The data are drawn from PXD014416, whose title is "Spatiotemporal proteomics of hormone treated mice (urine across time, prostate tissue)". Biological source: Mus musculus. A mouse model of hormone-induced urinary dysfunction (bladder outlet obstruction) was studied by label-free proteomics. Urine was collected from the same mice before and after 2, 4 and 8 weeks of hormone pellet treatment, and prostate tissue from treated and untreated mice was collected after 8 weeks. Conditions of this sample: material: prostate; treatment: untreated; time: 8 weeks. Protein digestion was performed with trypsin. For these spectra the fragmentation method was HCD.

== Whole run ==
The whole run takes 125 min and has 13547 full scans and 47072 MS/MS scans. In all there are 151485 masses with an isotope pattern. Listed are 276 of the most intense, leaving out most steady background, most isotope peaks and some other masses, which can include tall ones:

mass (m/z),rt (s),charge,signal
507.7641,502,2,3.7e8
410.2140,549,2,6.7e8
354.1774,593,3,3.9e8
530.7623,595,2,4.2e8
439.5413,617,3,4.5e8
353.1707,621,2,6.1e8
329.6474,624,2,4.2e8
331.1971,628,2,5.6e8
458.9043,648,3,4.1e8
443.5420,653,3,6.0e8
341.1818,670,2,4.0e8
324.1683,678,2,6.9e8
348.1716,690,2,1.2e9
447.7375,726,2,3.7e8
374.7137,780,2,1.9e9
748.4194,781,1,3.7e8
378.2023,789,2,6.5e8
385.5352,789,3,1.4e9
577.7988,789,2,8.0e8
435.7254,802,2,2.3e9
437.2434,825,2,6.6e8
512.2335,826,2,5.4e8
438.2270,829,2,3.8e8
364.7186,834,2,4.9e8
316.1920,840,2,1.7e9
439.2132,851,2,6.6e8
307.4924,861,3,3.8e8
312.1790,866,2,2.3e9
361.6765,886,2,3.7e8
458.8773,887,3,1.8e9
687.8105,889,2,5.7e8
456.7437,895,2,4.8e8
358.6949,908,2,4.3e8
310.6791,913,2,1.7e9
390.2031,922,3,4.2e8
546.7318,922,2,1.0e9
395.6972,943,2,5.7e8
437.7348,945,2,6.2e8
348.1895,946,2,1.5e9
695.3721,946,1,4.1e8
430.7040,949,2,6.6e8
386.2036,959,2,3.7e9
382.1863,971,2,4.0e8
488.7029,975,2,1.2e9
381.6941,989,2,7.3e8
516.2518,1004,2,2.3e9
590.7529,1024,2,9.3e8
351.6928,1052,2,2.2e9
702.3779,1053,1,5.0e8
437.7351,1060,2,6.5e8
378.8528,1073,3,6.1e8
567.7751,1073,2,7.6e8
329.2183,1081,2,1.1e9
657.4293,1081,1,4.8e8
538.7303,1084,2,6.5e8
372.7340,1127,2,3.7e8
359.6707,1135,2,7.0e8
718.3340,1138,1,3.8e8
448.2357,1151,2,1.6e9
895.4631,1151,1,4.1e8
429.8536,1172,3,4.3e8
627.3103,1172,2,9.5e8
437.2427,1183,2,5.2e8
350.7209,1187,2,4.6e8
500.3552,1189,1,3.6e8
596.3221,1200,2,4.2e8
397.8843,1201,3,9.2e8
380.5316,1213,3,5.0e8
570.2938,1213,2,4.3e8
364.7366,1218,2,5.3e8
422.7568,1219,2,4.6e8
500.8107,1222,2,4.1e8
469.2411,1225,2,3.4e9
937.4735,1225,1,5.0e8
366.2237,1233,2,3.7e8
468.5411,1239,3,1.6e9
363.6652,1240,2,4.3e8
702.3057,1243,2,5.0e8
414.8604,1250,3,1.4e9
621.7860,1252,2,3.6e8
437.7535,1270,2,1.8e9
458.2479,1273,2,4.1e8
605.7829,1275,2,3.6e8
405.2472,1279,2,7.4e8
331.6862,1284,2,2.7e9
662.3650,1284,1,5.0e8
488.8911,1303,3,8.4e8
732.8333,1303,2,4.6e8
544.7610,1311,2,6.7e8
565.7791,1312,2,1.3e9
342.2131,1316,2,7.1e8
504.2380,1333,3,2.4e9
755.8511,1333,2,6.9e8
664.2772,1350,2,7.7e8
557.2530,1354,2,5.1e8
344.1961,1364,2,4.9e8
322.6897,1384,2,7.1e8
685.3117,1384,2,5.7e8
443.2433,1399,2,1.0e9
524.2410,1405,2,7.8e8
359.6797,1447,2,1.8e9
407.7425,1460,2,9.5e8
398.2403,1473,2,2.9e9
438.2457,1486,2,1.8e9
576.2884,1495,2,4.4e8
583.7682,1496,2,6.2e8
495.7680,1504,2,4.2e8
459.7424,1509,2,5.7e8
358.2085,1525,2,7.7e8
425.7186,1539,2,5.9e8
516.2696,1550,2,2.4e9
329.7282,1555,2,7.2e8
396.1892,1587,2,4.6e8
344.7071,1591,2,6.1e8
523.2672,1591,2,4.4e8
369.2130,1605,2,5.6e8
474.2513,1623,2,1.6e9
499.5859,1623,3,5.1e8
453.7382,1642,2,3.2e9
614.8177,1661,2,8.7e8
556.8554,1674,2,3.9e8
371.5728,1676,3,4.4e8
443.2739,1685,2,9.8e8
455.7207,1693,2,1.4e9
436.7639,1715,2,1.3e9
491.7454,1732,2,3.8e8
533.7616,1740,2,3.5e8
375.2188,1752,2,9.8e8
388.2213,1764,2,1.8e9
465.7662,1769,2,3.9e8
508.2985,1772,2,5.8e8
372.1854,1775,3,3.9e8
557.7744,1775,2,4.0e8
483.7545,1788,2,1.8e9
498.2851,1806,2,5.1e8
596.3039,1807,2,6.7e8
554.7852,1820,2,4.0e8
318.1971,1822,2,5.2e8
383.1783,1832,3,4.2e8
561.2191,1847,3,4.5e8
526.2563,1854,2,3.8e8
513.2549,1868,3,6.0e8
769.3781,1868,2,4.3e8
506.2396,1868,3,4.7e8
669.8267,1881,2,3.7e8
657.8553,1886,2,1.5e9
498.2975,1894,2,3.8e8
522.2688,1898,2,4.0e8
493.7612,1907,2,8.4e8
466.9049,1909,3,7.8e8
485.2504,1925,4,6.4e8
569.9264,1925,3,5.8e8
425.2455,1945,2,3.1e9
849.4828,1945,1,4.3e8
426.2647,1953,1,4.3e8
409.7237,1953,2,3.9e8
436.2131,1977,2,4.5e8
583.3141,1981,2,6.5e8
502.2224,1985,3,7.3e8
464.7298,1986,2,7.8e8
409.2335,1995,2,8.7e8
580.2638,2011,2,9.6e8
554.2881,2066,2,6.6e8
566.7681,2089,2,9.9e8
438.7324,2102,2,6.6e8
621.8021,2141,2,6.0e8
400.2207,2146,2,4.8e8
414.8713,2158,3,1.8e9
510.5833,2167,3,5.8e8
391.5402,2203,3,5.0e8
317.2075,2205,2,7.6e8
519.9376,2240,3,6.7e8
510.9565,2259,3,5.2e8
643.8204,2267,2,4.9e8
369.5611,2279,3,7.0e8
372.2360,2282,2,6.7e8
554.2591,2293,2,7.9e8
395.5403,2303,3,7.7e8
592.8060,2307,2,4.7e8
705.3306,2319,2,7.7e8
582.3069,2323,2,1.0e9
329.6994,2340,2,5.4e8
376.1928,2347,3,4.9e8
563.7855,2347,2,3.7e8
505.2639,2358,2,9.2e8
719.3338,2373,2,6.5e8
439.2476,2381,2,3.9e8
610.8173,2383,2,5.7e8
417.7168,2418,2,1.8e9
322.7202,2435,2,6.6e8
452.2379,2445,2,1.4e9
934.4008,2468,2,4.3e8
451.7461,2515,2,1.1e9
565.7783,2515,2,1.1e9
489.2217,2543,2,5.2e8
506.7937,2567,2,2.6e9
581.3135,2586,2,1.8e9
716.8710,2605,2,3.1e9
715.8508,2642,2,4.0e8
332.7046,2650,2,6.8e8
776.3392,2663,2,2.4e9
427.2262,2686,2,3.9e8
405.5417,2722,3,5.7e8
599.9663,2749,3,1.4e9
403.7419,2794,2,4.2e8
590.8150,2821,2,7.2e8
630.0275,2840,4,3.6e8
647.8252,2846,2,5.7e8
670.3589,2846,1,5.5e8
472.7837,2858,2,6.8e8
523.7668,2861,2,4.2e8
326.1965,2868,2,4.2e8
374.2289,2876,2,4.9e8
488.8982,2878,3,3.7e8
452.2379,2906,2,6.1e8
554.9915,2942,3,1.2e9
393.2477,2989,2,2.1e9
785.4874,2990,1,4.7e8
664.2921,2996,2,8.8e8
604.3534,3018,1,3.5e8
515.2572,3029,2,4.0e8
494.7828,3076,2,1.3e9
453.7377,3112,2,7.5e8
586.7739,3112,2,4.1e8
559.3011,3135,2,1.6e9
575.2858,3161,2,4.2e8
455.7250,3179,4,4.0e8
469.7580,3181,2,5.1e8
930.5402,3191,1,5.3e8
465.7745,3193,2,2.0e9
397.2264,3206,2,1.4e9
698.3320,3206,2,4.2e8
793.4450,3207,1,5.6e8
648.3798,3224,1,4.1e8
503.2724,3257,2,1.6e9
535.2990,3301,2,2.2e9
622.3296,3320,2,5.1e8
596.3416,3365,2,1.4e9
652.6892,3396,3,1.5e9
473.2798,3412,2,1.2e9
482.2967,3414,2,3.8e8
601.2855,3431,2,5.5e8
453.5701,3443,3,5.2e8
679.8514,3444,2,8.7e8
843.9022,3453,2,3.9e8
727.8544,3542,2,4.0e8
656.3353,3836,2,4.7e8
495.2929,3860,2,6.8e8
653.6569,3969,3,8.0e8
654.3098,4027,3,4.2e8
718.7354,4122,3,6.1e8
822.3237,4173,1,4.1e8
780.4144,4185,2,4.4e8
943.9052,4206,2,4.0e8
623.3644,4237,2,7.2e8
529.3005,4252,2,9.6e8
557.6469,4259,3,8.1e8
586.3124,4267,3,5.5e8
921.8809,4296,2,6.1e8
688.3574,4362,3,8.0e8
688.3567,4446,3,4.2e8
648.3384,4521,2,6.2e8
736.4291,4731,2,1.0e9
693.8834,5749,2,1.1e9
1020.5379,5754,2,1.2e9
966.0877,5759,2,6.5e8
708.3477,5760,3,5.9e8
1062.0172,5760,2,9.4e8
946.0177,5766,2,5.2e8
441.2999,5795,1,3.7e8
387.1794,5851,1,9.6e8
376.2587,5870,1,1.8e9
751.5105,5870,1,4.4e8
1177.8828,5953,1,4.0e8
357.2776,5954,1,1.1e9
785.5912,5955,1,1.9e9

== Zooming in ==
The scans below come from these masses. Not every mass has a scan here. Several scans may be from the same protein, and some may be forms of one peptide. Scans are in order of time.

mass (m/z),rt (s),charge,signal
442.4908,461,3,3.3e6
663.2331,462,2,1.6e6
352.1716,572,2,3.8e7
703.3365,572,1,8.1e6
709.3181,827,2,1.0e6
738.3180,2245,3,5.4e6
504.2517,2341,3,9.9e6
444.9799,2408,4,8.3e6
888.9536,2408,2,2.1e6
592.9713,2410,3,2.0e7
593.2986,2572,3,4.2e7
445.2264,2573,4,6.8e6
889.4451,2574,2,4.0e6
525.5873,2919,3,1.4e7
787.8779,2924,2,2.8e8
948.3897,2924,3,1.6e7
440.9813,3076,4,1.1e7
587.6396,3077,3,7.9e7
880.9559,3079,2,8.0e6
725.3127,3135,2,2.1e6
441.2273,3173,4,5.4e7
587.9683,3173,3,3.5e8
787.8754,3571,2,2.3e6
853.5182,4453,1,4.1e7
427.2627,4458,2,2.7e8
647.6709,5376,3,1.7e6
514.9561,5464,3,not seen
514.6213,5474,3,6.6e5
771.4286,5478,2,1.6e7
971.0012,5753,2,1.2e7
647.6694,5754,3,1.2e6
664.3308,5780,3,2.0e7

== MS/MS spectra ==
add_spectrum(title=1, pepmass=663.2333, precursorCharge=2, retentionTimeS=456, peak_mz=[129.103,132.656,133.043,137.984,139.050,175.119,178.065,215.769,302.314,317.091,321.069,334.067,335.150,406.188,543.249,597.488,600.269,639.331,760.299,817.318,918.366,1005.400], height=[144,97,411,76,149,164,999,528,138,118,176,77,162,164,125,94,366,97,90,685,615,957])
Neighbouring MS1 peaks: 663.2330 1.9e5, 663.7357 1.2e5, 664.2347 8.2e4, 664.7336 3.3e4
Peptide call: C(+57.02)C(+57.02)STGC(+57.02)GHAC(+57.02)R
How sure: very high, 99%
Matched peaks: a1 at 133.043, y1 at 175.119, b2 at 321.069, y2 at 335.150, y3 at 406.188, y4 at 543.249, y5 at 600.269, y6 at 760.299, y7 at 817.318, y8 at 918.366, y9 at 1005.400

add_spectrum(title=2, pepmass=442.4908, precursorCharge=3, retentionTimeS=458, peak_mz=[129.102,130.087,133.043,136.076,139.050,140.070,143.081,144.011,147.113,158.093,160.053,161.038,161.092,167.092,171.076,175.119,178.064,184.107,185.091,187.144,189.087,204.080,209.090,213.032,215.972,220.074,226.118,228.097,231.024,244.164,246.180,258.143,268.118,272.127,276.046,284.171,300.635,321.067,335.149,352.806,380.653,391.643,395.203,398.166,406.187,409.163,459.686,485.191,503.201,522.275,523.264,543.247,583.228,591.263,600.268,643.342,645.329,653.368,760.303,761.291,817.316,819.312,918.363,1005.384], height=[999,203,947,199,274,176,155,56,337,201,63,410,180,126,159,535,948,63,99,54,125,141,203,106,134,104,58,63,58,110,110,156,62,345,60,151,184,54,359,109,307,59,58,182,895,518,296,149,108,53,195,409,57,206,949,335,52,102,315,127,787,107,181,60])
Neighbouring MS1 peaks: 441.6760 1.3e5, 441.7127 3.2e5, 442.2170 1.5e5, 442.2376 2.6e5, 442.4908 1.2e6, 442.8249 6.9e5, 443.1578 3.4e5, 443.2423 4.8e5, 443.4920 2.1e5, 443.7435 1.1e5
The same neutral mass as scan 1, at another charge and at about the same time. Recurring here: that scan's y2, y3, y4, y5, y6, y7, y8 and y9.
Peptide call: C(+57.02)C(+57.02)STGC(+57.02)GHAC(+57.02)R
How sure: very high, 99%
Matched peaks: a1 at 133.043, y1-NH3 at 158.093, internal-ST-CO at 161.092, internal-ST-H2O at 171.076, y1 at 175.119, internal-ST at 189.087, y4 2+ at 272.127, y5 2+ at 300.635, b2 at 321.067, y2 at 335.149, y6 2+ at 380.653, y3 at 406.187, y7 2+ at 409.163, y8 2+ at 459.686, y9 2+ at 503.201, y4 at 543.247, y10 2+ at 583.228, y5 at 600.268, y6 at 760.303, y7 at 817.316, y8 at 918.363, y9 at 1005.384

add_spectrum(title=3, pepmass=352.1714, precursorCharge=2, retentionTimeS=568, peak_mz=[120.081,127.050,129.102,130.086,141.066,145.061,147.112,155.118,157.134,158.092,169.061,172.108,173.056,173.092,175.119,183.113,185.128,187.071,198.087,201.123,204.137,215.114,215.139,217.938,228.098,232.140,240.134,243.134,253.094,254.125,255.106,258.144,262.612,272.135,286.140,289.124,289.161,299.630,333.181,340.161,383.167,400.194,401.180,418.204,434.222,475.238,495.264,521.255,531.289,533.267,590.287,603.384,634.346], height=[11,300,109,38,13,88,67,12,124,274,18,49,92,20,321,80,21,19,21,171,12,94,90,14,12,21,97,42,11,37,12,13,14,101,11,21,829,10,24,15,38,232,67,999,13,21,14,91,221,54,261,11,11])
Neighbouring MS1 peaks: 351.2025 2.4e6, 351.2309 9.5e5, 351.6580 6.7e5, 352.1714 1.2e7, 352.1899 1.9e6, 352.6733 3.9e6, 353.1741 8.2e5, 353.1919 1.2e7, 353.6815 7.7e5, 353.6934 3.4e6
Peptide call: GDIEGGR
How sure: very high, 99%
Matched peaks: a2 at 145.061, y1-NH3 at 158.092, internal-EG-H2O at 169.061, b2 at 173.056, y1 at 175.119, internal-EG at 187.071, y2-NH3 at 215.114, internal-IE-CO at 215.139, y2 at 232.140, internal-IE at 243.134, a3 at 258.144, y3-NH3 at 272.135, b3 at 286.140, y3 at 289.161, y4-H2O at 400.194, y4-NH3 at 401.180, y4 at 418.204, y5 at 531.289

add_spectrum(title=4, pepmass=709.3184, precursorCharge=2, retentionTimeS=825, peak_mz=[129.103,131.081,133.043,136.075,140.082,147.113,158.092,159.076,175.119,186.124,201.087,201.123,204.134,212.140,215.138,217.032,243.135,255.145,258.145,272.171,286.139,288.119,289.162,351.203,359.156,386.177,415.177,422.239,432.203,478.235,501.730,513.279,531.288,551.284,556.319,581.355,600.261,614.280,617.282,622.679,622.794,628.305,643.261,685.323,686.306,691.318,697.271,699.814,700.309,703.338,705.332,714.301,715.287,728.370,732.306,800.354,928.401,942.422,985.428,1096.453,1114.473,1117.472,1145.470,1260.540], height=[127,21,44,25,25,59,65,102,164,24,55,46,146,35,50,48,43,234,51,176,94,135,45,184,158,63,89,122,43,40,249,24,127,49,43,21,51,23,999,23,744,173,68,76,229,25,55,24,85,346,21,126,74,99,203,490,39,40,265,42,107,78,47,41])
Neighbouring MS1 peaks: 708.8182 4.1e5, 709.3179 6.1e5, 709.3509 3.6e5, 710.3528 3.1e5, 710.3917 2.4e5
Peptide call: GDIEGGRDGQC(+57.02)PR picked at isotope +1
How sure: very high, 99%
Matched peaks: imm C(cam) at 133.043, y1-NH3 at 158.092, y1 at 175.119, internal-IE-CO at 215.138, internal-IE at 243.135, y2-NH3 at 255.145, a3 at 258.145, y2 at 272.171, b3 at 286.139, internal-GGRD at 386.177, b4 at 415.177, y3 at 432.203, y9 2+ at 501.730, y5-NH3 at 600.261, y11-NH3 2+ at 614.280, y5 at 617.282, y11 2+ at 622.794, b7 at 685.323, p-H2O 2+ at 699.814, p-NH3 2+ at 700.309, y6-H2O at 714.301, y6-NH3 at 715.287, y6 at 732.306, b8 at 800.354, y8-NH3 at 928.401, b10 at 985.428, y10-NH3 at 1114.473, a11 at 1117.472, b11 at 1145.470

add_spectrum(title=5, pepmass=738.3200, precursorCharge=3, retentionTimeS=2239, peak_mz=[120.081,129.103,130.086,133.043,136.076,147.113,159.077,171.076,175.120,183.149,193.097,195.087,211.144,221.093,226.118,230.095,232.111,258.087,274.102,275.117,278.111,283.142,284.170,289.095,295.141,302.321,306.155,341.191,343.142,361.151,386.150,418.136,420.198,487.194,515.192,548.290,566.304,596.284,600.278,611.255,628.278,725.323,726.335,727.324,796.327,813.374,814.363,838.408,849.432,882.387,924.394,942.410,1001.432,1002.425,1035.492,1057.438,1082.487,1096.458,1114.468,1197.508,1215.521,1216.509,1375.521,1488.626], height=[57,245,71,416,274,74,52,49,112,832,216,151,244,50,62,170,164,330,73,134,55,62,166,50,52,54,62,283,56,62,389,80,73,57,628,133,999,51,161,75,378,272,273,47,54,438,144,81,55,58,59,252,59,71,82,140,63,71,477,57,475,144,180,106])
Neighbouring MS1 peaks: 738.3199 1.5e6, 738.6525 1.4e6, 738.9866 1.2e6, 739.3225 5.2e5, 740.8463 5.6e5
Peptide call: PLPC(+57.02)QELC(+57.02)TGDESC(+57.02)PQGHK
How sure: very high, 99%
Matched peaks: y1-H2O at 129.103, y1-NH3 at 130.086, imm C(cam) at 133.043, y1 at 147.113, internal-TG at 159.077, a2 at 183.149, internal-GH at 195.087, b2 at 211.144, internal-PQ at 226.118, internal-TGD at 274.102, internal-PQG at 283.142, y2 at 284.170, internal-C(+57.02)Q at 289.095, y3 at 341.191, internal-PC(+57.02)Q at 386.150, internal-C(+57.02)QE at 418.136, internal-PQGH at 420.198, internal-PC(+57.02)QE at 515.192, y5 at 566.304, b5 at 596.284, internal-PC(+57.02)QEL at 628.278, b6 at 725.323, y6 at 726.335, y7-NH3 at 796.327, y7 at 813.374, b7 at 838.408, y8-H2O at 924.394, y8 at 942.410, y9 at 1057.438, y10-H2O at 1096.458, y10 at 1114.468, y11-H2O at 1197.508, y11 at 1215.521, y12 at 1375.521, y13 at 1488.626

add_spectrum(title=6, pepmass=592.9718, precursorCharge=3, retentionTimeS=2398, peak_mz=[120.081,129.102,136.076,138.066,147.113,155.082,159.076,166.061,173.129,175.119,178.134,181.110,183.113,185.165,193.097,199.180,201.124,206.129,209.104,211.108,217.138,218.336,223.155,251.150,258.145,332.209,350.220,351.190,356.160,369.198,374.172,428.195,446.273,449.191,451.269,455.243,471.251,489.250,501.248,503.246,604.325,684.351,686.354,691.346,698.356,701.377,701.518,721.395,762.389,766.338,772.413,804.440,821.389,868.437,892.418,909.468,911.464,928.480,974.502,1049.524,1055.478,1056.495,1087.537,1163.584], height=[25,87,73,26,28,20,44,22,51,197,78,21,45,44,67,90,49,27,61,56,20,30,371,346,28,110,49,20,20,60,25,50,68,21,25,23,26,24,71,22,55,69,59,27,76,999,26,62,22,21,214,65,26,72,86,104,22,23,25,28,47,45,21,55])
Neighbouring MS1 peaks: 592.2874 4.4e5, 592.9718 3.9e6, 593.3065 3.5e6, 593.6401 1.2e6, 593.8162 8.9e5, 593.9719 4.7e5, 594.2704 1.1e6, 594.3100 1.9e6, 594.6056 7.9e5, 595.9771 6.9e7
Peptide call: HLVTVNGM(+15.99)HAPGLC(+57.02)VR
How sure: very high, 99%
Matched peaks: internal-PG at 155.082, internal-VT-CO at 173.129, y1 at 175.119, internal-HA-CO at 181.110, internal-VT-H2O at 183.113, internal-VT at 201.124, internal-HA at 209.104, a2 at 223.155, b2 at 251.150, b3-H2O at 332.209, b3 at 350.220, y6 2+ at 351.190, internal-PGLC(+57.02) at 428.195, b4 at 451.269, y8 2+ at 455.243, b9 2+ at 503.246, y5 at 604.325, y6-NH3 at 684.351, y6 at 701.377, b7 at 721.395, y7 at 772.413, b8-CH4SO at 804.440, b8 at 868.437, y8 at 909.468, y9 at 1056.495

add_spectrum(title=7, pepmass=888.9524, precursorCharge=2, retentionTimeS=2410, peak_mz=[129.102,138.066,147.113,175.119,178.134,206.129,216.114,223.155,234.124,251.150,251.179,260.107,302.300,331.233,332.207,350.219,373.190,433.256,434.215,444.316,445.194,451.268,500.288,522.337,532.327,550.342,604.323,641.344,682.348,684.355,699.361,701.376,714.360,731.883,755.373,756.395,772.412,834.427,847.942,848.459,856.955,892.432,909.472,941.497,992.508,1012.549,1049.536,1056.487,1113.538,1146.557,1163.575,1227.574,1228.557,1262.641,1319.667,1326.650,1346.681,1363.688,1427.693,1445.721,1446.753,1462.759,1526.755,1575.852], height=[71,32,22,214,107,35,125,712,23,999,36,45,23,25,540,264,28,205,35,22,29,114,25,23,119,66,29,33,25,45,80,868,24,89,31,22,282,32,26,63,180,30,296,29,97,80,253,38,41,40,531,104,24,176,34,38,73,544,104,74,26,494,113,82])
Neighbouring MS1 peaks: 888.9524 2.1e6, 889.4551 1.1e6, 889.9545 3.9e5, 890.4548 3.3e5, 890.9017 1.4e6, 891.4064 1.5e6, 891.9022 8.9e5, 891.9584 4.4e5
Same neutral mass as scan 6, at another charge and at about the same time. Recurring here: that scan's b2, b3, b4, y1, y5, y6, y7 and y8.
Peptide call: HLVTVNGM(+15.99)HAPGLC(+57.02)VR
How sure: very high, 99%
Matched peaks: y1 at 175.119, a2 at 223.155, b2 at 251.150, internal-C(+57.02)V at 260.107, b3-H2O at 332.207, b3 at 350.219, internal-LC(+57.02)V at 373.190, b4-H2O at 433.256, y3 at 434.215, b4 at 451.268, a5 at 522.337, b5-H2O at 532.327, b5 at 550.342, y5 at 604.323, y6-NH3 at 684.355, y6 at 701.376, y7 at 772.412, p-CH4SO 2+ at 856.955, y8 at 909.472, b9-CH4SO at 941.497, y9-CH4SO at 992.508, y10-CH4SO at 1049.536, y10 at 1113.538, y11-CH4SO at 1163.575, y11 at 1227.574, y12-CH4SO at 1262.641, y12 at 1326.650, y13-CH4SO at 1363.688, y13 at 1427.693, y14-CH4SO at 1462.759, y14 at 1526.755, y15-CH4SO at 1575.852

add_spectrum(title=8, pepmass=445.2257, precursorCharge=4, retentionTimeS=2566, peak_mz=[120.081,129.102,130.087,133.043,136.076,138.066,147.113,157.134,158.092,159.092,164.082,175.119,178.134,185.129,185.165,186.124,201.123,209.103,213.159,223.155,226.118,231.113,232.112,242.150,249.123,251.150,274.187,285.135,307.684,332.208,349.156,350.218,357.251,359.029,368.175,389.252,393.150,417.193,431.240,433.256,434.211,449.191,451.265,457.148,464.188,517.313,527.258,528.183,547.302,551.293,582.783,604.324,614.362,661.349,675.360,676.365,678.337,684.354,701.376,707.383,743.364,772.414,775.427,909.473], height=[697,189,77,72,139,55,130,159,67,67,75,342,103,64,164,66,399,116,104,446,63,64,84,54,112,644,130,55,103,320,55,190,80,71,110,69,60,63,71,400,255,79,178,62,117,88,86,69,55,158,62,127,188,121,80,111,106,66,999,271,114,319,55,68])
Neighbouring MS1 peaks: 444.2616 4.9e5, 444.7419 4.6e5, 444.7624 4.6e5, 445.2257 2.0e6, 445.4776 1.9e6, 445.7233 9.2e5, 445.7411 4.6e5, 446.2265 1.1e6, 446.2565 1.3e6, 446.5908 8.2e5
Compared with scan 6, this peptide measures about 0.98 Da heavier. The peaks in common include scan 6's b2, b3, b4, y1, y5, y6, y7 and y8.
Peptide call: HLVTVN(+0.98)GM(+15.99)HAPGLC(+57.02)VR
How sure: high, 90%
Matched peaks: imm C(cam) at 133.043, y1-NH3 at 158.092, y1 at 175.119, internal-LV-CO at 185.165, internal-VT at 201.123, internal-HA at 209.103, internal-LV at 213.159, a2 at 223.155, internal-APG at 226.118, b2 at 251.150, y2 at 274.187, b3-H2O at 332.208, b3 at 350.218, y3-NH3 at 417.193, b4-H2O at 433.256, b4 at 451.265, internal-N(+0.98)GM(+15.99)H at 457.148, y4 at 547.302, y5 at 604.324, y6-NH3 at 684.354, y6 at 701.376, y7 at 772.414, y8 at 909.473

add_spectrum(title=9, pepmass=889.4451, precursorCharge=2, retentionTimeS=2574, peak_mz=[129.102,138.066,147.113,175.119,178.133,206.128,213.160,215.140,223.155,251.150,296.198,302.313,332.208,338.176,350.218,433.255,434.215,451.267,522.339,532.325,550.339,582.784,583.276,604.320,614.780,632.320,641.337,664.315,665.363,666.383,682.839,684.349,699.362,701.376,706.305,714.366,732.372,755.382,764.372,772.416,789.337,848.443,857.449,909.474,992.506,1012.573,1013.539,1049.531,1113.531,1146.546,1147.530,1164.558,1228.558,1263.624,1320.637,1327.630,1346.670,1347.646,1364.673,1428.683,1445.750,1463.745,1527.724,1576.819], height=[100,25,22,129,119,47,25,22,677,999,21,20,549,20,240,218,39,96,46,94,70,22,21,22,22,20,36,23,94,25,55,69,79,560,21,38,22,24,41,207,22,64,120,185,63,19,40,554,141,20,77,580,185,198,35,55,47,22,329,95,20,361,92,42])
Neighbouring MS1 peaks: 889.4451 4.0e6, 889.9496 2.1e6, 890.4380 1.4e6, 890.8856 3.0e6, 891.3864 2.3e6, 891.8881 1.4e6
Same neutral mass as scan 8, at another charge and at about the same time. The peaks in common include scan 8's b2, b3, b4, y1, y5, y6, y7 and y8.
Peptide call: HLVTVN(+0.98)GM(+15.99)HAPGLC(+57.02)VR
How sure: very high, 99%
Matched peaks: y1 at 175.119, internal-LV at 213.160, a2 at 223.155, b2 at 251.150, b3-H2O at 332.208, b3 at 350.218, b4-H2O at 433.255, y3 at 434.215, b4 at 451.267, a5 at 522.339, b5-H2O at 532.325, b5 at 550.339, y11-CH4SO 2+ at 582.784, y5 at 604.320, y11 2+ at 614.780, y12-CH4SO 2+ at 632.320, y12 2+ at 664.315, b6 at 665.363, y6-NH3 at 684.349, y6 at 701.376, y14-CH4SO 2+ at 732.372, y7-NH3 at 755.382, y14 2+ at 764.372, y7 at 772.416, p-CH4SO 2+ at 857.449, y8 at 909.474, y9-CH4SO at 992.506, y10-CH4SO at 1049.531, y10 at 1113.531, y11-CH4SO at 1164.558, y11 at 1228.558, y12-CH4SO at 1263.624, y12 at 1327.630, y13-CH4SO at 1364.673, y13 at 1428.683, y14-CH4SO at 1463.745, y14 at 1527.724, y15-CH4SO at 1576.819

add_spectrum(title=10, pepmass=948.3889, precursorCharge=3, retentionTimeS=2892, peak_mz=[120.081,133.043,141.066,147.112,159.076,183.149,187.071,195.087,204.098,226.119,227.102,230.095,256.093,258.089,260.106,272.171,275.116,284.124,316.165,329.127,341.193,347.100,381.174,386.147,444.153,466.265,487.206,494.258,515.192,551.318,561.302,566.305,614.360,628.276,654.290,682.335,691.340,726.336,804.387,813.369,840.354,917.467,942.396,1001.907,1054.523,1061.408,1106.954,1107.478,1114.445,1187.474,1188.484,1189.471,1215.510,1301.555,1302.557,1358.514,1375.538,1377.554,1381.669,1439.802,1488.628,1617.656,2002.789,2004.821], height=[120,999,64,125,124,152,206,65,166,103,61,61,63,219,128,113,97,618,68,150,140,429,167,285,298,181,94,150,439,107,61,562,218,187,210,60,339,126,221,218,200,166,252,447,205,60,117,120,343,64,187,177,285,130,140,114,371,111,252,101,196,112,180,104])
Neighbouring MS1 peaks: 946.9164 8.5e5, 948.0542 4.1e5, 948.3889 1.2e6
Peptide call: GEC(+57.02)PADPLPC(+57.02)QELC(+57.02)TGDESC(+57.02)PQGHK picked at isotope +1
How sure: very high, 99%
Matched peaks: imm C(cam) at 133.043, y1 at 147.112, a2 at 159.076, b2 at 187.071, internal-GH at 195.087, internal-PQ at 226.119, internal-C(+57.02)P-CO at 230.095, internal-C(+57.02)P at 258.089, internal-PAD at 284.124, internal-C(+57.02)PA at 329.127, y3 at 341.193, b3 at 347.100, internal-PADP at 381.174, internal-PC(+57.02)Q at 386.147, b4 at 444.153, internal-PADPL at 494.258, b5 at 515.192, y5 at 566.305, internal-PC(+57.02)QEL at 628.276, y6 at 726.336, y7 at 813.369, b8 at 840.354, y8 at 942.396, y17 2+ at 1001.907, y10 at 1114.445, y11 at 1215.510, y12-NH3 at 1358.514, y12 at 1375.538, y13 at 1488.628, y14 at 1617.656, y17 at 2002.789

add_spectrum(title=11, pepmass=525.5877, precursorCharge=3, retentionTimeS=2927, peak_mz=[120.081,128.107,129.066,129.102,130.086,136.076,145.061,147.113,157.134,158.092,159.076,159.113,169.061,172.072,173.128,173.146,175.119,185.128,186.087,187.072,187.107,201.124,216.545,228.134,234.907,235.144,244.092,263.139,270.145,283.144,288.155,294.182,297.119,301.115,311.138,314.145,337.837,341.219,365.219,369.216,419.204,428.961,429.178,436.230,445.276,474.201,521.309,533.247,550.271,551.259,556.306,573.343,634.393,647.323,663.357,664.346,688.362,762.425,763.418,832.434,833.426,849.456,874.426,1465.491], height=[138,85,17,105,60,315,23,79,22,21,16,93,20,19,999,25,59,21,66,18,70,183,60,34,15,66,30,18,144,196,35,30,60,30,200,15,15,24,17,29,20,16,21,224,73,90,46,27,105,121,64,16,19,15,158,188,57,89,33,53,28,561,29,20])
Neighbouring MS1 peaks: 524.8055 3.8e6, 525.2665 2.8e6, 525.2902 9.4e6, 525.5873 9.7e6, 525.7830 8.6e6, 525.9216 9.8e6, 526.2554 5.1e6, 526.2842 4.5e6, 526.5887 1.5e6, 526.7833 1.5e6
Peptide call: YFYVQGEDQGQLK
How sure: very high, 99%
Matched peaks: imm F at 120.081, y1-H2O at 129.102, y1-NH3 at 130.086, imm Y at 136.076, y1 at 147.113, a2 at 283.144, internal-DQG at 301.115, b2 at 311.138, internal-QGQ at 314.145, y4 at 445.276, b3 at 474.201, y5-NH3 at 556.306, y6 at 688.362, y8 at 874.426

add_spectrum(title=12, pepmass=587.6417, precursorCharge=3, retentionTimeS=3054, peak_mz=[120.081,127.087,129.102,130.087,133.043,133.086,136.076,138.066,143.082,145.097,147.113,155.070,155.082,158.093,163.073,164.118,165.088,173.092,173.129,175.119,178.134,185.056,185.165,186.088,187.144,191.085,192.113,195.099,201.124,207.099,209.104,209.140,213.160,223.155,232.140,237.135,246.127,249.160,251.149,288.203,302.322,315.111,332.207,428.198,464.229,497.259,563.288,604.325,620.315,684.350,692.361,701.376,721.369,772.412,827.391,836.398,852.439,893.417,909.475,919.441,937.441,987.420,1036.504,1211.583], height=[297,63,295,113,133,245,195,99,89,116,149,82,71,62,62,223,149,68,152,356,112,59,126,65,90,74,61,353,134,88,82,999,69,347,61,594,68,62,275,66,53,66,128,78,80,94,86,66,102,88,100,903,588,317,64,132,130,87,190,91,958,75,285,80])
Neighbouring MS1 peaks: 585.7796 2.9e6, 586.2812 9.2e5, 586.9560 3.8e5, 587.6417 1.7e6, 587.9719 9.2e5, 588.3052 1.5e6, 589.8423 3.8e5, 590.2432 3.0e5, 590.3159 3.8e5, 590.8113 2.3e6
Against scan 7, this peptide measures about 15.99 Da lighter. The peaks in common include that scan's b2, y1, y5, y6, y7 and y8. Shifted by that mass: that scan's y11 to 1211.583.
Peptide call: HLVTVNGMHAPGLC(+57.02)VR
How sure: high, 90%
Matched peaks: imm C(cam) at 133.043, y1-NH3 at 158.093, y1 at 175.119, a2 at 223.155, b2 at 251.149, b3-H2O at 332.207, internal-PGLC(+57.02) at 428.198, y5 at 604.325, y6-NH3 at 684.350, y6 at 701.376, y7 at 772.412, b8 at 852.439, y8 at 909.475, y11 at 1211.583

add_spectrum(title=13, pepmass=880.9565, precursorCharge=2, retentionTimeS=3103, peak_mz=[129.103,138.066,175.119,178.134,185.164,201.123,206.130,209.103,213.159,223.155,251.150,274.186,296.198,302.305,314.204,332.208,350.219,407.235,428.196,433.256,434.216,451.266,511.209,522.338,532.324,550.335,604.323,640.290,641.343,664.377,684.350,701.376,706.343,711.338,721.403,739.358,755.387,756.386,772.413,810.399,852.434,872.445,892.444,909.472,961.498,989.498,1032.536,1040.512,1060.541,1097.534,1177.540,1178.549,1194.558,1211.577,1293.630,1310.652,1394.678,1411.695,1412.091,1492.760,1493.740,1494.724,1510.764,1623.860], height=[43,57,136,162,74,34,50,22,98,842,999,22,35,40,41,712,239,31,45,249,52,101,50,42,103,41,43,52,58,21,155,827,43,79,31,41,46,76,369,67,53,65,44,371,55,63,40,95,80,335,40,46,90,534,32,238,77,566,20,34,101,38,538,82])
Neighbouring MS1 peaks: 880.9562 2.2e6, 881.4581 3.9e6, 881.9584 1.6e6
Same neutral mass as scan 12, in a different charge state. The peaks in common include that scan's b2, b8, y1, y5, y6, y7, y8 and y11.
Peptide call: HLVTVNGMHAPGLC(+57.02)VR
How sure: very high, 99%
Matched peaks: y1 at 175.119, internal-LV-CO at 185.164, internal-VT at 201.123, internal-HA at 209.103, internal-LV at 213.159, a2 at 223.155, b2 at 251.150, y2 at 274.186, b3-H2O at 332.208, b3 at 350.219, internal-PGLC(+57.02) at 428.196, b4-H2O at 433.256, y3 at 434.216, b4 at 451.266, a5 at 522.338, b5-H2O at 532.324, b5 at 550.335, y5 at 604.323, b6 at 664.377, y6-NH3 at 684.350, y6 at 701.376, y13 2+ at 706.343, b7 at 721.403, y7-NH3 at 755.387, y7 at 772.413, b8 at 852.434, p-NH3 2+ at 872.445, y8-NH3 at 892.444, y8 at 909.472, a9 at 961.498, b9 at 989.498, a10 at 1032.536, y9 at 1040.512, b10 at 1060.541, y10 at 1097.534, y11-NH3 at 1194.558, y11 at 1211.577, y12-NH3 at 1293.630, y12 at 1310.652, y13-NH3 at 1394.678, y13 at 1411.695, y14-H2O at 1492.760, y14-NH3 at 1493.740, y14 at 1510.764

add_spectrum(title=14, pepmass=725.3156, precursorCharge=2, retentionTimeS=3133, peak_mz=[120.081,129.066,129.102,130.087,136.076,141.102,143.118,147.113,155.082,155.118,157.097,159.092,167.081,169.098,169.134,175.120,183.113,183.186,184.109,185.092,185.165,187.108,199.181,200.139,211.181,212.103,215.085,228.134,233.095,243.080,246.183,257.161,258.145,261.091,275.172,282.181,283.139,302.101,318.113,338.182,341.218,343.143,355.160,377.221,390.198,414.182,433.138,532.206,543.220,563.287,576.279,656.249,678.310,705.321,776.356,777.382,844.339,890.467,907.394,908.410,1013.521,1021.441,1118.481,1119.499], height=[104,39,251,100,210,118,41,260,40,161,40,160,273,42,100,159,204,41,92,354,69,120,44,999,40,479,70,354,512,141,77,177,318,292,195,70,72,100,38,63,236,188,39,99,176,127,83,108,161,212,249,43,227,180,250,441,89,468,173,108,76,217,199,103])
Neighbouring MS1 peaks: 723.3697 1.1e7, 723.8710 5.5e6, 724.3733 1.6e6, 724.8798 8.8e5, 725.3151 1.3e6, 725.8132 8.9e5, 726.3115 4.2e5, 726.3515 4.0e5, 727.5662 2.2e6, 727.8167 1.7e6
Peptide call: EMAPNMAEWDQK
How sure: high, 90%
Matched peaks: y1-H2O at 129.102, y1-NH3 at 130.087, y1 at 147.113, imm W at 159.092, a2 at 233.095, b2-H2O at 243.080, y2-H2O at 257.161, y2-NH3 at 258.145, b2 at 261.091, y2 at 275.172, internal-APN at 283.139, internal-PNM at 343.143, y3 at 390.198, internal-MAPN at 414.182, b5 at 543.220, y4 at 576.279, b6-H2O at 656.249, y5 at 705.321, y6 at 776.356, y7 at 907.394, y8 at 1021.441

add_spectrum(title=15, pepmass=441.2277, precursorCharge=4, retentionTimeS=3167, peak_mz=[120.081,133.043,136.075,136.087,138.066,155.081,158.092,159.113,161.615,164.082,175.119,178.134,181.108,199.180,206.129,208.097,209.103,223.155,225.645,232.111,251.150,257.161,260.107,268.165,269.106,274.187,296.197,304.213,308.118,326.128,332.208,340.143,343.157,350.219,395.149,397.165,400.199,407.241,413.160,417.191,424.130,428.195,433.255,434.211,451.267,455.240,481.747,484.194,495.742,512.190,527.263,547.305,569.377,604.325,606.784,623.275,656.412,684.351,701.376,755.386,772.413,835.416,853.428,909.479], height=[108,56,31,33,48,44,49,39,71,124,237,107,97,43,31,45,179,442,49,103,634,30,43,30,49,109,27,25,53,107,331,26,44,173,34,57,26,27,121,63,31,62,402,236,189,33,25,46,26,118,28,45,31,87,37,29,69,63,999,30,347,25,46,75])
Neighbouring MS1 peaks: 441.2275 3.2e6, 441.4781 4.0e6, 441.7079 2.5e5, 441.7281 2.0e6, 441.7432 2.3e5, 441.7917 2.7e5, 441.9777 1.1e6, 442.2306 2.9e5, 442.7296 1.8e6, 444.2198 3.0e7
Relative to scan 12, the neutral mass is about 0.98 Da heavier. The peaks in common include that scan's b2, y1, y5, y6, y7 and y8. Moved by the same mass: scan 12's b8 to 853.428.
Peptide call: HLVTVN(+0.98)GMHAPGLC(+57.02)VR
How sure: high, 95%
Matched peaks: imm C(cam) at 133.043, internal-PG at 155.081, y1-NH3 at 158.092, y1 at 175.119, internal-HA-CO at 181.108, internal-HA at 209.103, a2 at 223.155, internal-C(+57.02)V-CO at 232.111, b2 at 251.150, y2-NH3 at 257.161, internal-C(+57.02)V at 260.107, internal-PGL at 268.165, internal-MH at 269.106, y2 at 274.187, internal-GMH at 326.128, b3-H2O at 332.208, internal-MHA at 340.143, b3 at 350.219, internal-GMHA at 397.165, y3-NH3 at 417.191, internal-PGLC(+57.02) at 428.195, b4-H2O at 433.255, b4 at 451.267, y8 2+ at 455.240, b9 2+ at 495.742, internal-PGLC(+57.02)V at 527.263, y4 at 547.305, y5 at 604.325, y11 2+ at 606.784, y6-NH3 at 684.351, y6 at 701.376, y7-NH3 at 755.386, y7 at 772.413, b8-H2O at 835.416, b8 at 853.428, y8 at 909.479

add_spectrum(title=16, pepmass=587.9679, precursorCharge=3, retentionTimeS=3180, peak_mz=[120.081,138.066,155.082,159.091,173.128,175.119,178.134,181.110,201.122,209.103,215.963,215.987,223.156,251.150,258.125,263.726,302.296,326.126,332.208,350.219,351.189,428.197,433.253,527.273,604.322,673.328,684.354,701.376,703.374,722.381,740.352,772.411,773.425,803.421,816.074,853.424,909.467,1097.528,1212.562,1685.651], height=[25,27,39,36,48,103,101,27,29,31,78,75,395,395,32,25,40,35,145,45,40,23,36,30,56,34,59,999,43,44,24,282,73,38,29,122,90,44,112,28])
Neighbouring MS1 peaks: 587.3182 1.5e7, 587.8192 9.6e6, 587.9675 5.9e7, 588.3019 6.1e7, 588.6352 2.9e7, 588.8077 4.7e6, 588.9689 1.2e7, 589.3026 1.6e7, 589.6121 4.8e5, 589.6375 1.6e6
Same neutral mass as scan 15, in a different charge state and at about the same time. Shared peaks include that scan's b2, b3, b8, y1, y5, y6, y7 and y8.
Peptide call: HLVTVN(+0.98)GMHAPGLC(+57.02)VR
How sure: very high, 99%
Matched peaks: internal-PG at 155.082, internal-VT-CO at 173.128, y1 at 175.119, internal-HA-CO at 181.110, internal-VT at 201.122, internal-HA at 209.103, a2 at 223.156, b2 at 251.150, internal-GMH at 326.126, b3-H2O at 332.208, b3 at 350.219, y6 2+ at 351.189, internal-PGLC(+57.02) at 428.197, b4-H2O at 433.253, y5 at 604.322, y6-NH3 at 684.354, y6 at 701.376, b7 at 722.381, y7 at 772.411, b8 at 853.424, y8 at 909.467, y10 at 1097.528, y11 at 1212.562

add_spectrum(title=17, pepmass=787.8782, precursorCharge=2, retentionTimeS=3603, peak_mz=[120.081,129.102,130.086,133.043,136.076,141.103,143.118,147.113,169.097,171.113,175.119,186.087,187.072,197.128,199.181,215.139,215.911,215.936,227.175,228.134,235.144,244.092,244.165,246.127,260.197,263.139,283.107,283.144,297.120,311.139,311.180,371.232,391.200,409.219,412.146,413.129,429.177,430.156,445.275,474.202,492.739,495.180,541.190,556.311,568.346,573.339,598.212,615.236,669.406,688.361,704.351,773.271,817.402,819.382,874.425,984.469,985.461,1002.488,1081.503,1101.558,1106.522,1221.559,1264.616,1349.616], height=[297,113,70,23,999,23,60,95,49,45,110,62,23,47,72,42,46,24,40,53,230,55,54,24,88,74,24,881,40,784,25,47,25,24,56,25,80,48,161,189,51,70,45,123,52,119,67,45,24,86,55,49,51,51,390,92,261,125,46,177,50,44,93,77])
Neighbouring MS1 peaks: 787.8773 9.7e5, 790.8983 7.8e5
The same neutral mass as scan 11, at another charge, but 11 min later. Recurring here: scan 11's b2, b3, y1, y4, y6 and y8.
Peptide call: YFYVQGEDQGQLK
How sure: very high, 99%
Matched peaks: imm F at 120.081, y1-H2O at 129.102, y1-NH3 at 130.086, imm Y at 136.076, y1 at 147.113, internal-QG at 186.087, internal-GE at 187.072, internal-VQ at 228.134, internal-YV-CO at 235.144, internal-DQ at 244.092, y2 at 260.197, internal-YV at 263.139, a2 at 283.144, b2 at 311.139, y3-NH3 at 371.232, internal-YVQ at 391.200, internal-QGED at 430.156, y4 at 445.275, b3 at 474.202, y9-H2O 2+ at 492.739, y5-NH3 at 556.311, y5 at 573.339, y6 at 688.361, y7 at 817.402, y8 at 874.425, y9-H2O at 984.469, y9-NH3 at 985.461, y9 at 1002.488, y10 at 1101.558, y11 at 1264.616

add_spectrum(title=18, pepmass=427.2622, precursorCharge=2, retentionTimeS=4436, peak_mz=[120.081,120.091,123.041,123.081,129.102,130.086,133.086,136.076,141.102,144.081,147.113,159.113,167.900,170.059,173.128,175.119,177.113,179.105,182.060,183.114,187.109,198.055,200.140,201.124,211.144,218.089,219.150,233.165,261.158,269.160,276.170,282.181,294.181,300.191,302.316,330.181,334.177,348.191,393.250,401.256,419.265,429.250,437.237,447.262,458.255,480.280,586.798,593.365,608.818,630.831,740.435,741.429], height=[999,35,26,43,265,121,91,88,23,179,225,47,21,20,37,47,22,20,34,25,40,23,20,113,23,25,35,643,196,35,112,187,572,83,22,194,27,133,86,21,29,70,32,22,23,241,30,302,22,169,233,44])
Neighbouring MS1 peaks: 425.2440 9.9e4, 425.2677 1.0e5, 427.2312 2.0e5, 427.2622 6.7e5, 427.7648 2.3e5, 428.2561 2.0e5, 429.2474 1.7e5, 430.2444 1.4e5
Peptide call: IFLSVFK
How sure: very high, 99%
Matched peaks: imm F at 120.081, y1-H2O at 129.102, y1-NH3 at 130.086, y1 at 147.113, internal-SV-CO at 159.113, internal-LS-CO at 173.128, internal-LS-H2O at 183.114, internal-SV at 187.109, internal-LS at 201.124, a2 at 233.165, b2 at 261.158, y2-H2O at 276.170, internal-LSV-H2O at 282.181, y2 at 294.181, internal-LSV at 300.191, internal-FLS-H2O at 330.181, internal-SVF at 334.177, internal-FLS at 348.191, y3 at 393.250, internal-FLSV at 447.262, y4 at 480.280, y5 at 593.365, y6 at 740.435

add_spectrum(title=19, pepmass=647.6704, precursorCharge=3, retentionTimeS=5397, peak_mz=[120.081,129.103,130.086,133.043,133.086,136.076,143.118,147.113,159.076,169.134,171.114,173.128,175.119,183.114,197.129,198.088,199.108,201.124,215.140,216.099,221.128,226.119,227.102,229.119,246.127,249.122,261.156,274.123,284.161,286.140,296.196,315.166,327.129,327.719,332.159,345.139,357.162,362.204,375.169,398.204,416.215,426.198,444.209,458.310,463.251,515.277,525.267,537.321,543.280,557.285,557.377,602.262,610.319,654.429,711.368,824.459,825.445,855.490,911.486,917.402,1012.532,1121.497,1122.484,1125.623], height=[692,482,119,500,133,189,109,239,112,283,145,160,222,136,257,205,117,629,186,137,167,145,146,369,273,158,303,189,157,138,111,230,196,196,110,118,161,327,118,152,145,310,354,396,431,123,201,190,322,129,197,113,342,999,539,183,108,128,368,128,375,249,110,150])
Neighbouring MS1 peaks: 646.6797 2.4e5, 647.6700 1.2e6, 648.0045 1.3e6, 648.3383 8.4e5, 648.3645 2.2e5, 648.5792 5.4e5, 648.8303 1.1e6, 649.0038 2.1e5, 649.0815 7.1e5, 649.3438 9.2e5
Peptide call: VEGSAVIC(+57.02)LTSLTFTTNK
How sure: very high, 99%
Matched peaks: imm F at 120.081, y1-H2O at 129.103, y1-NH3 at 130.086, imm C(cam) at 133.043, internal-AV-CO at 143.118, y1 at 147.113, internal-SA at 159.076, internal-AV at 171.114, internal-LT-H2O at 197.129, internal-TN-H2O at 198.088, a2 at 201.124, internal-LT at 215.140, internal-TN at 216.099, internal-TF-CO at 221.128, b2 at 229.119, internal-IC(+57.02)-CO at 246.127, internal-TF at 249.122, y2 at 261.156, internal-IC(+57.02) at 274.123, b3 at 286.140, internal-GSAV at 315.166, internal-EGSA at 345.139, internal-C(+57.02)LT-H2O at 357.162, y3 at 362.204, internal-C(+57.02)LT at 375.169, a5 at 416.215, b5-H2O at 426.198, b5 at 444.209, y4 at 463.251, b6-H2O at 525.267, b6 at 543.280, y5 at 610.319, y6 at 711.368, y7 at 824.459, y8 at 911.486, y9 at 1012.532, y10 at 1125.623

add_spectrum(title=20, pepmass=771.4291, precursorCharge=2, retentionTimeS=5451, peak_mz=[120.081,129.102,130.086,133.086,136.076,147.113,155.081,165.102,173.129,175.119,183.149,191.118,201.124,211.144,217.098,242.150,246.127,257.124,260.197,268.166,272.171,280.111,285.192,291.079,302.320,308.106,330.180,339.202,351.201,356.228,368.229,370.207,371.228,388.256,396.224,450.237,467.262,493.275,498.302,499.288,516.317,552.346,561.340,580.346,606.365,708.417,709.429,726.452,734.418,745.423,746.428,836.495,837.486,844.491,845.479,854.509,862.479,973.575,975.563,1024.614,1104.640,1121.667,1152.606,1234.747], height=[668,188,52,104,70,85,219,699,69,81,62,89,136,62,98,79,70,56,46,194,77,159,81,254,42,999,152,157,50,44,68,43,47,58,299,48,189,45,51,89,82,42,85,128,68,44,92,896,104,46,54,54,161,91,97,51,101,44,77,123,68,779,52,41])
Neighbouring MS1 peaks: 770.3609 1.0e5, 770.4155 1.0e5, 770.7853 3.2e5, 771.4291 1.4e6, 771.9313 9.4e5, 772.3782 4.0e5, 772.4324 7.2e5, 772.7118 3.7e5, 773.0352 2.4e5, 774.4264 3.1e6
Peptide call: FC(+57.02)IPGLQPLQQLK
How sure: very high, 99%
Matched peaks: imm F at 120.081, y1-H2O at 129.102, y1-NH3 at 130.086, y1 at 147.113, internal-PG at 155.081, internal-IP-CO at 183.149, internal-IP at 211.144, internal-LQ at 242.150, internal-QQ at 257.124, y2 at 260.197, internal-IPG at 268.166, a2 at 280.111, b2 at 308.106, internal-LQP at 339.202, internal-LQQ at 370.207, y3-NH3 at 371.228, y3 at 388.256, internal-PGLQ at 396.224, internal-QPLQ at 467.262, internal-PGLQP at 493.275, y4-H2O at 498.302, y4-NH3 at 499.288, y4 at 516.317, y10 2+ at 561.340, internal-PLQQL at 580.346, internal-PGLQPL at 606.365, y6-NH3 at 709.429, y6 at 726.452, y7-NH3 at 837.486, y7 at 854.509, y9 at 1024.614, y10-NH3 at 1104.640, y10 at 1121.667, y11 at 1234.747

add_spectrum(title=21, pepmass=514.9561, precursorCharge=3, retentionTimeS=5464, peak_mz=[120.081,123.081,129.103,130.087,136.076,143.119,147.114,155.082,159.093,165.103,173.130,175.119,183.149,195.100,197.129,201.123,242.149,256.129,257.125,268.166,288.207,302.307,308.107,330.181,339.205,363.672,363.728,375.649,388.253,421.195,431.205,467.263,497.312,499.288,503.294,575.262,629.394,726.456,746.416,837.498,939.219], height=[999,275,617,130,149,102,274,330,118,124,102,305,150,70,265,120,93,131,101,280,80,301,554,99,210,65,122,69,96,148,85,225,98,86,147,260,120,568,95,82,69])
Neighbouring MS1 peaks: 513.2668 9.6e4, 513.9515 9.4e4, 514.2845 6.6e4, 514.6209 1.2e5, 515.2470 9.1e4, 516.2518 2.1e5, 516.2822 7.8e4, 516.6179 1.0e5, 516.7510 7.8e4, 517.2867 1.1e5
Peptide call: FC(+57.02)IPGLQPLQQLK picked at isotope +1
How sure: very high, 99%
Matched peaks: imm F at 120.081, y1-H2O at 129.103, y1-NH3 at 130.087, y1 at 147.114, internal-PG at 155.082, internal-LQ at 242.149, internal-QQ at 257.125, internal-IPG at 268.166, b2 at 308.107, internal-LQP at 339.205, y6 2+ at 363.728, y3 at 388.253, b3 at 421.195, internal-QPLQ at 467.263, y4-NH3 at 499.288, b5 at 575.262, y5 at 629.394, y6 at 726.456, y7-NH3 at 837.498

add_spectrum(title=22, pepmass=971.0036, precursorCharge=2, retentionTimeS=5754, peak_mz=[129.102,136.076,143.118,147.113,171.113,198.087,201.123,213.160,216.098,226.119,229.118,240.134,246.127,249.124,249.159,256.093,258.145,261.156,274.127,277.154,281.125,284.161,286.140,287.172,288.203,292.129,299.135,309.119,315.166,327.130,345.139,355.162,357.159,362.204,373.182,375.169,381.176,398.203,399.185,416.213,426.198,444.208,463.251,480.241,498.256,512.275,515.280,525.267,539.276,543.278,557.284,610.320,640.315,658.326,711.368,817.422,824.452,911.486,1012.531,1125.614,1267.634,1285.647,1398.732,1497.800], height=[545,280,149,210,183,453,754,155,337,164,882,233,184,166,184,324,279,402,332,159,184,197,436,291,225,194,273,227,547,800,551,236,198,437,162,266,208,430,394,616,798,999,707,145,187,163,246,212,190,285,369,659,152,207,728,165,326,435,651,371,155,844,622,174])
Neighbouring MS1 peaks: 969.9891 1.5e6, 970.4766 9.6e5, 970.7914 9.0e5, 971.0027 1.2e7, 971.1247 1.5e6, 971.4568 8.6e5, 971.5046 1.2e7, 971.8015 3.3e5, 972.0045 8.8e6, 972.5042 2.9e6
Same neutral mass as scan 19, at another charge, but 6 min later. The peaks in common include that scan's y3, y4, y5, y6, y7, y8, y9 and y10.
Peptide call: VEGSAVIC(+57.02)LTSLTFTTNK
How sure: very high, 99%
Matched peaks: y1-H2O at 129.102, internal-AV-CO at 143.118, y1 at 147.113, internal-AV at 171.113, internal-TN-H2O at 198.087, a2 at 201.123, internal-VI at 213.160, internal-TN at 216.098, b2 at 229.118, internal-TF at 249.124, a3 at 258.145, y2 at 261.156, b3 at 286.140, internal-GSAV at 315.166, internal-EGSA at 345.139, b4-H2O at 355.162, internal-C(+57.02)LT-H2O at 357.159, y3 at 362.204, internal-C(+57.02)LT at 375.169, a5 at 416.213, b5-H2O at 426.198, b5 at 444.208, y4 at 463.251, y9-NH3 2+ at 498.256, a6 at 515.280, b6-H2O at 525.267, b6 at 543.278, y5 at 610.320, y6 at 711.368, y7 at 824.452, y8 at 911.486, y9 at 1012.531, y10 at 1125.614, y11-H2O at 1267.634, y11 at 1285.647, y12 at 1398.732, y13 at 1497.800

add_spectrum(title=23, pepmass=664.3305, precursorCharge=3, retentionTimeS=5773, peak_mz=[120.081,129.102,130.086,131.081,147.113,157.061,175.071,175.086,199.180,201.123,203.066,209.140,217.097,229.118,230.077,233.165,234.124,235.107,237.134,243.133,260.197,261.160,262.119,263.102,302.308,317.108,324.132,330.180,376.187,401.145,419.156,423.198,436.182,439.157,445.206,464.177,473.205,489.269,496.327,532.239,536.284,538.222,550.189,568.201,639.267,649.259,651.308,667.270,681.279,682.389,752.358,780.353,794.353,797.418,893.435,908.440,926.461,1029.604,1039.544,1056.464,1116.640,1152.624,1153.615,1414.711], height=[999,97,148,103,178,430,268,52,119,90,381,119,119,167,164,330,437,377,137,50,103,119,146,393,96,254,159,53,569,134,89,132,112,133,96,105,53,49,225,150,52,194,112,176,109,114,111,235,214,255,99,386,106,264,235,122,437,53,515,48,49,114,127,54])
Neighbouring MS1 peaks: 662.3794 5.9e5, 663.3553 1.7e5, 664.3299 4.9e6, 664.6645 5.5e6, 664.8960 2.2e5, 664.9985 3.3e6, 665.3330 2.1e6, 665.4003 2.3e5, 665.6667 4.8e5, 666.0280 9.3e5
Peptide call: SDNFIDFLLEDGEHVIK
How sure: very high, 99%
Matched peaks: imm F at 120.081, y1-H2O at 129.102, y1-NH3 at 130.086, y1 at 147.113, a2 at 175.071, b2 at 203.066, y2 at 260.197, b3 at 317.108, internal-GEH at 324.132, internal-FID at 376.187, internal-GEHV at 423.198, a4 at 436.182, internal-DGEH at 439.157, b4 at 464.177, internal-IDFL at 489.269, y4 at 496.327, y6 at 682.389, y7 at 797.418, y8-H2O at 908.440, y8 at 926.461, y9 at 1039.544, y10 at 1152.624, y12 at 1414.711

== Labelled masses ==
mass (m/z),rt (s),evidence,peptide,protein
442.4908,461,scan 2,C(+57.02)C(+57.02)STGC(+57.02)GHAC(+57.02)R,Wfdc3
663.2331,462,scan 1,C(+57.02)C(+57.02)STGC(+57.02)GHAC(+57.02)R,Wfdc3
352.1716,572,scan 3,GDIEGGR,Wfdc3
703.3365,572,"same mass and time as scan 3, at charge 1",GDIEGGR,Wfdc3
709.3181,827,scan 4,GDIEGGRDGQC(+57.02)PR picked at isotope +1,Wfdc3
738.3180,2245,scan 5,PLPC(+57.02)QELC(+57.02)TGDESC(+57.02)PQGHK,Wfdc3
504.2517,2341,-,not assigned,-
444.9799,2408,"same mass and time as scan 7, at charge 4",HLVTVNGM(+15.99)HAPGLC(+57.02)VR,Sbp
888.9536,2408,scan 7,HLVTVNGM(+15.99)HAPGLC(+57.02)VR,Sbp
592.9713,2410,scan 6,HLVTVNGM(+15.99)HAPGLC(+57.02)VR,Sbp
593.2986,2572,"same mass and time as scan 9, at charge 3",HLVTVN(+0.98)GM(+15.99)HAPGLC(+57.02)VR,Sbp
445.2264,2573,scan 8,HLVTVN(+0.98)GM(+15.99)HAPGLC(+57.02)VR,Sbp
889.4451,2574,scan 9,HLVTVN(+0.98)GM(+15.99)HAPGLC(+57.02)VR,Sbp
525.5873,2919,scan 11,YFYVQGEDQGQLK,Sbp
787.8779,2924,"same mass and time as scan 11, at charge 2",YFYVQGEDQGQLK,Sbp
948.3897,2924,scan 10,GEC(+57.02)PADPLPC(+57.02)QELC(+57.02)TGDESC(+57.02)PQGHK picked at isotope +1,Wfdc3
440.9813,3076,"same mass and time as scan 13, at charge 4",HLVTVNGMHAPGLC(+57.02)VR,Sbp
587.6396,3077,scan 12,HLVTVNGMHAPGLC(+57.02)VR,Sbp
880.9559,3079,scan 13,HLVTVNGMHAPGLC(+57.02)VR,Sbp
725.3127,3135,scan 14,EMAPNMAEWDQK,Acad8
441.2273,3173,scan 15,HLVTVN(+0.98)GMHAPGLC(+57.02)VR,Sbp
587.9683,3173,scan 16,HLVTVN(+0.98)GMHAPGLC(+57.02)VR,Sbp
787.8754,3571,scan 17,YFYVQGEDQGQLK,Sbp
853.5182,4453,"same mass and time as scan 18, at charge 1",IFLSVFK,Sbp
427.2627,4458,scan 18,IFLSVFK,Sbp
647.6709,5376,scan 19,VEGSAVIC(+57.02)LTSLTFTTNK,Sbp
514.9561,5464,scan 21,FC(+57.02)IPGLQPLQQLK picked at isotope +1,Wfdc3
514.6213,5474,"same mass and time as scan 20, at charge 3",FC(+57.02)IPGLQPLQQLK,Wfdc3
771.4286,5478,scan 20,FC(+57.02)IPGLQPLQQLK,Wfdc3
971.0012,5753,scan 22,VEGSAVIC(+57.02)LTSLTFTTNK,Sbp
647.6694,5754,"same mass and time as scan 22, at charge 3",VEGSAVIC(+57.02)LTSLTFTTNK,Sbp
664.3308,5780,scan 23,SDNFIDFLLEDGEHVIK,Sbp

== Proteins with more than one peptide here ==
- Scans 1, 2, 3, 4, 5, 10, 20 and 21: 6 peptides of WAP four-disulfide core domain protein 3 (Wfdc3, Q14AE4). These scans cover residues 23-71 and 101-113 of its 130 residues.
- Scans 6, 7, 8, 9, 11, 12, 13, 15, 16, 17, 18, 19, 22 and 23: 5 peptides of Prostatic spermine-binding protein (Sbp, P15501). These scans cover residues 28-40, 44-50, 71-105 and 128-143 of its 199 residues.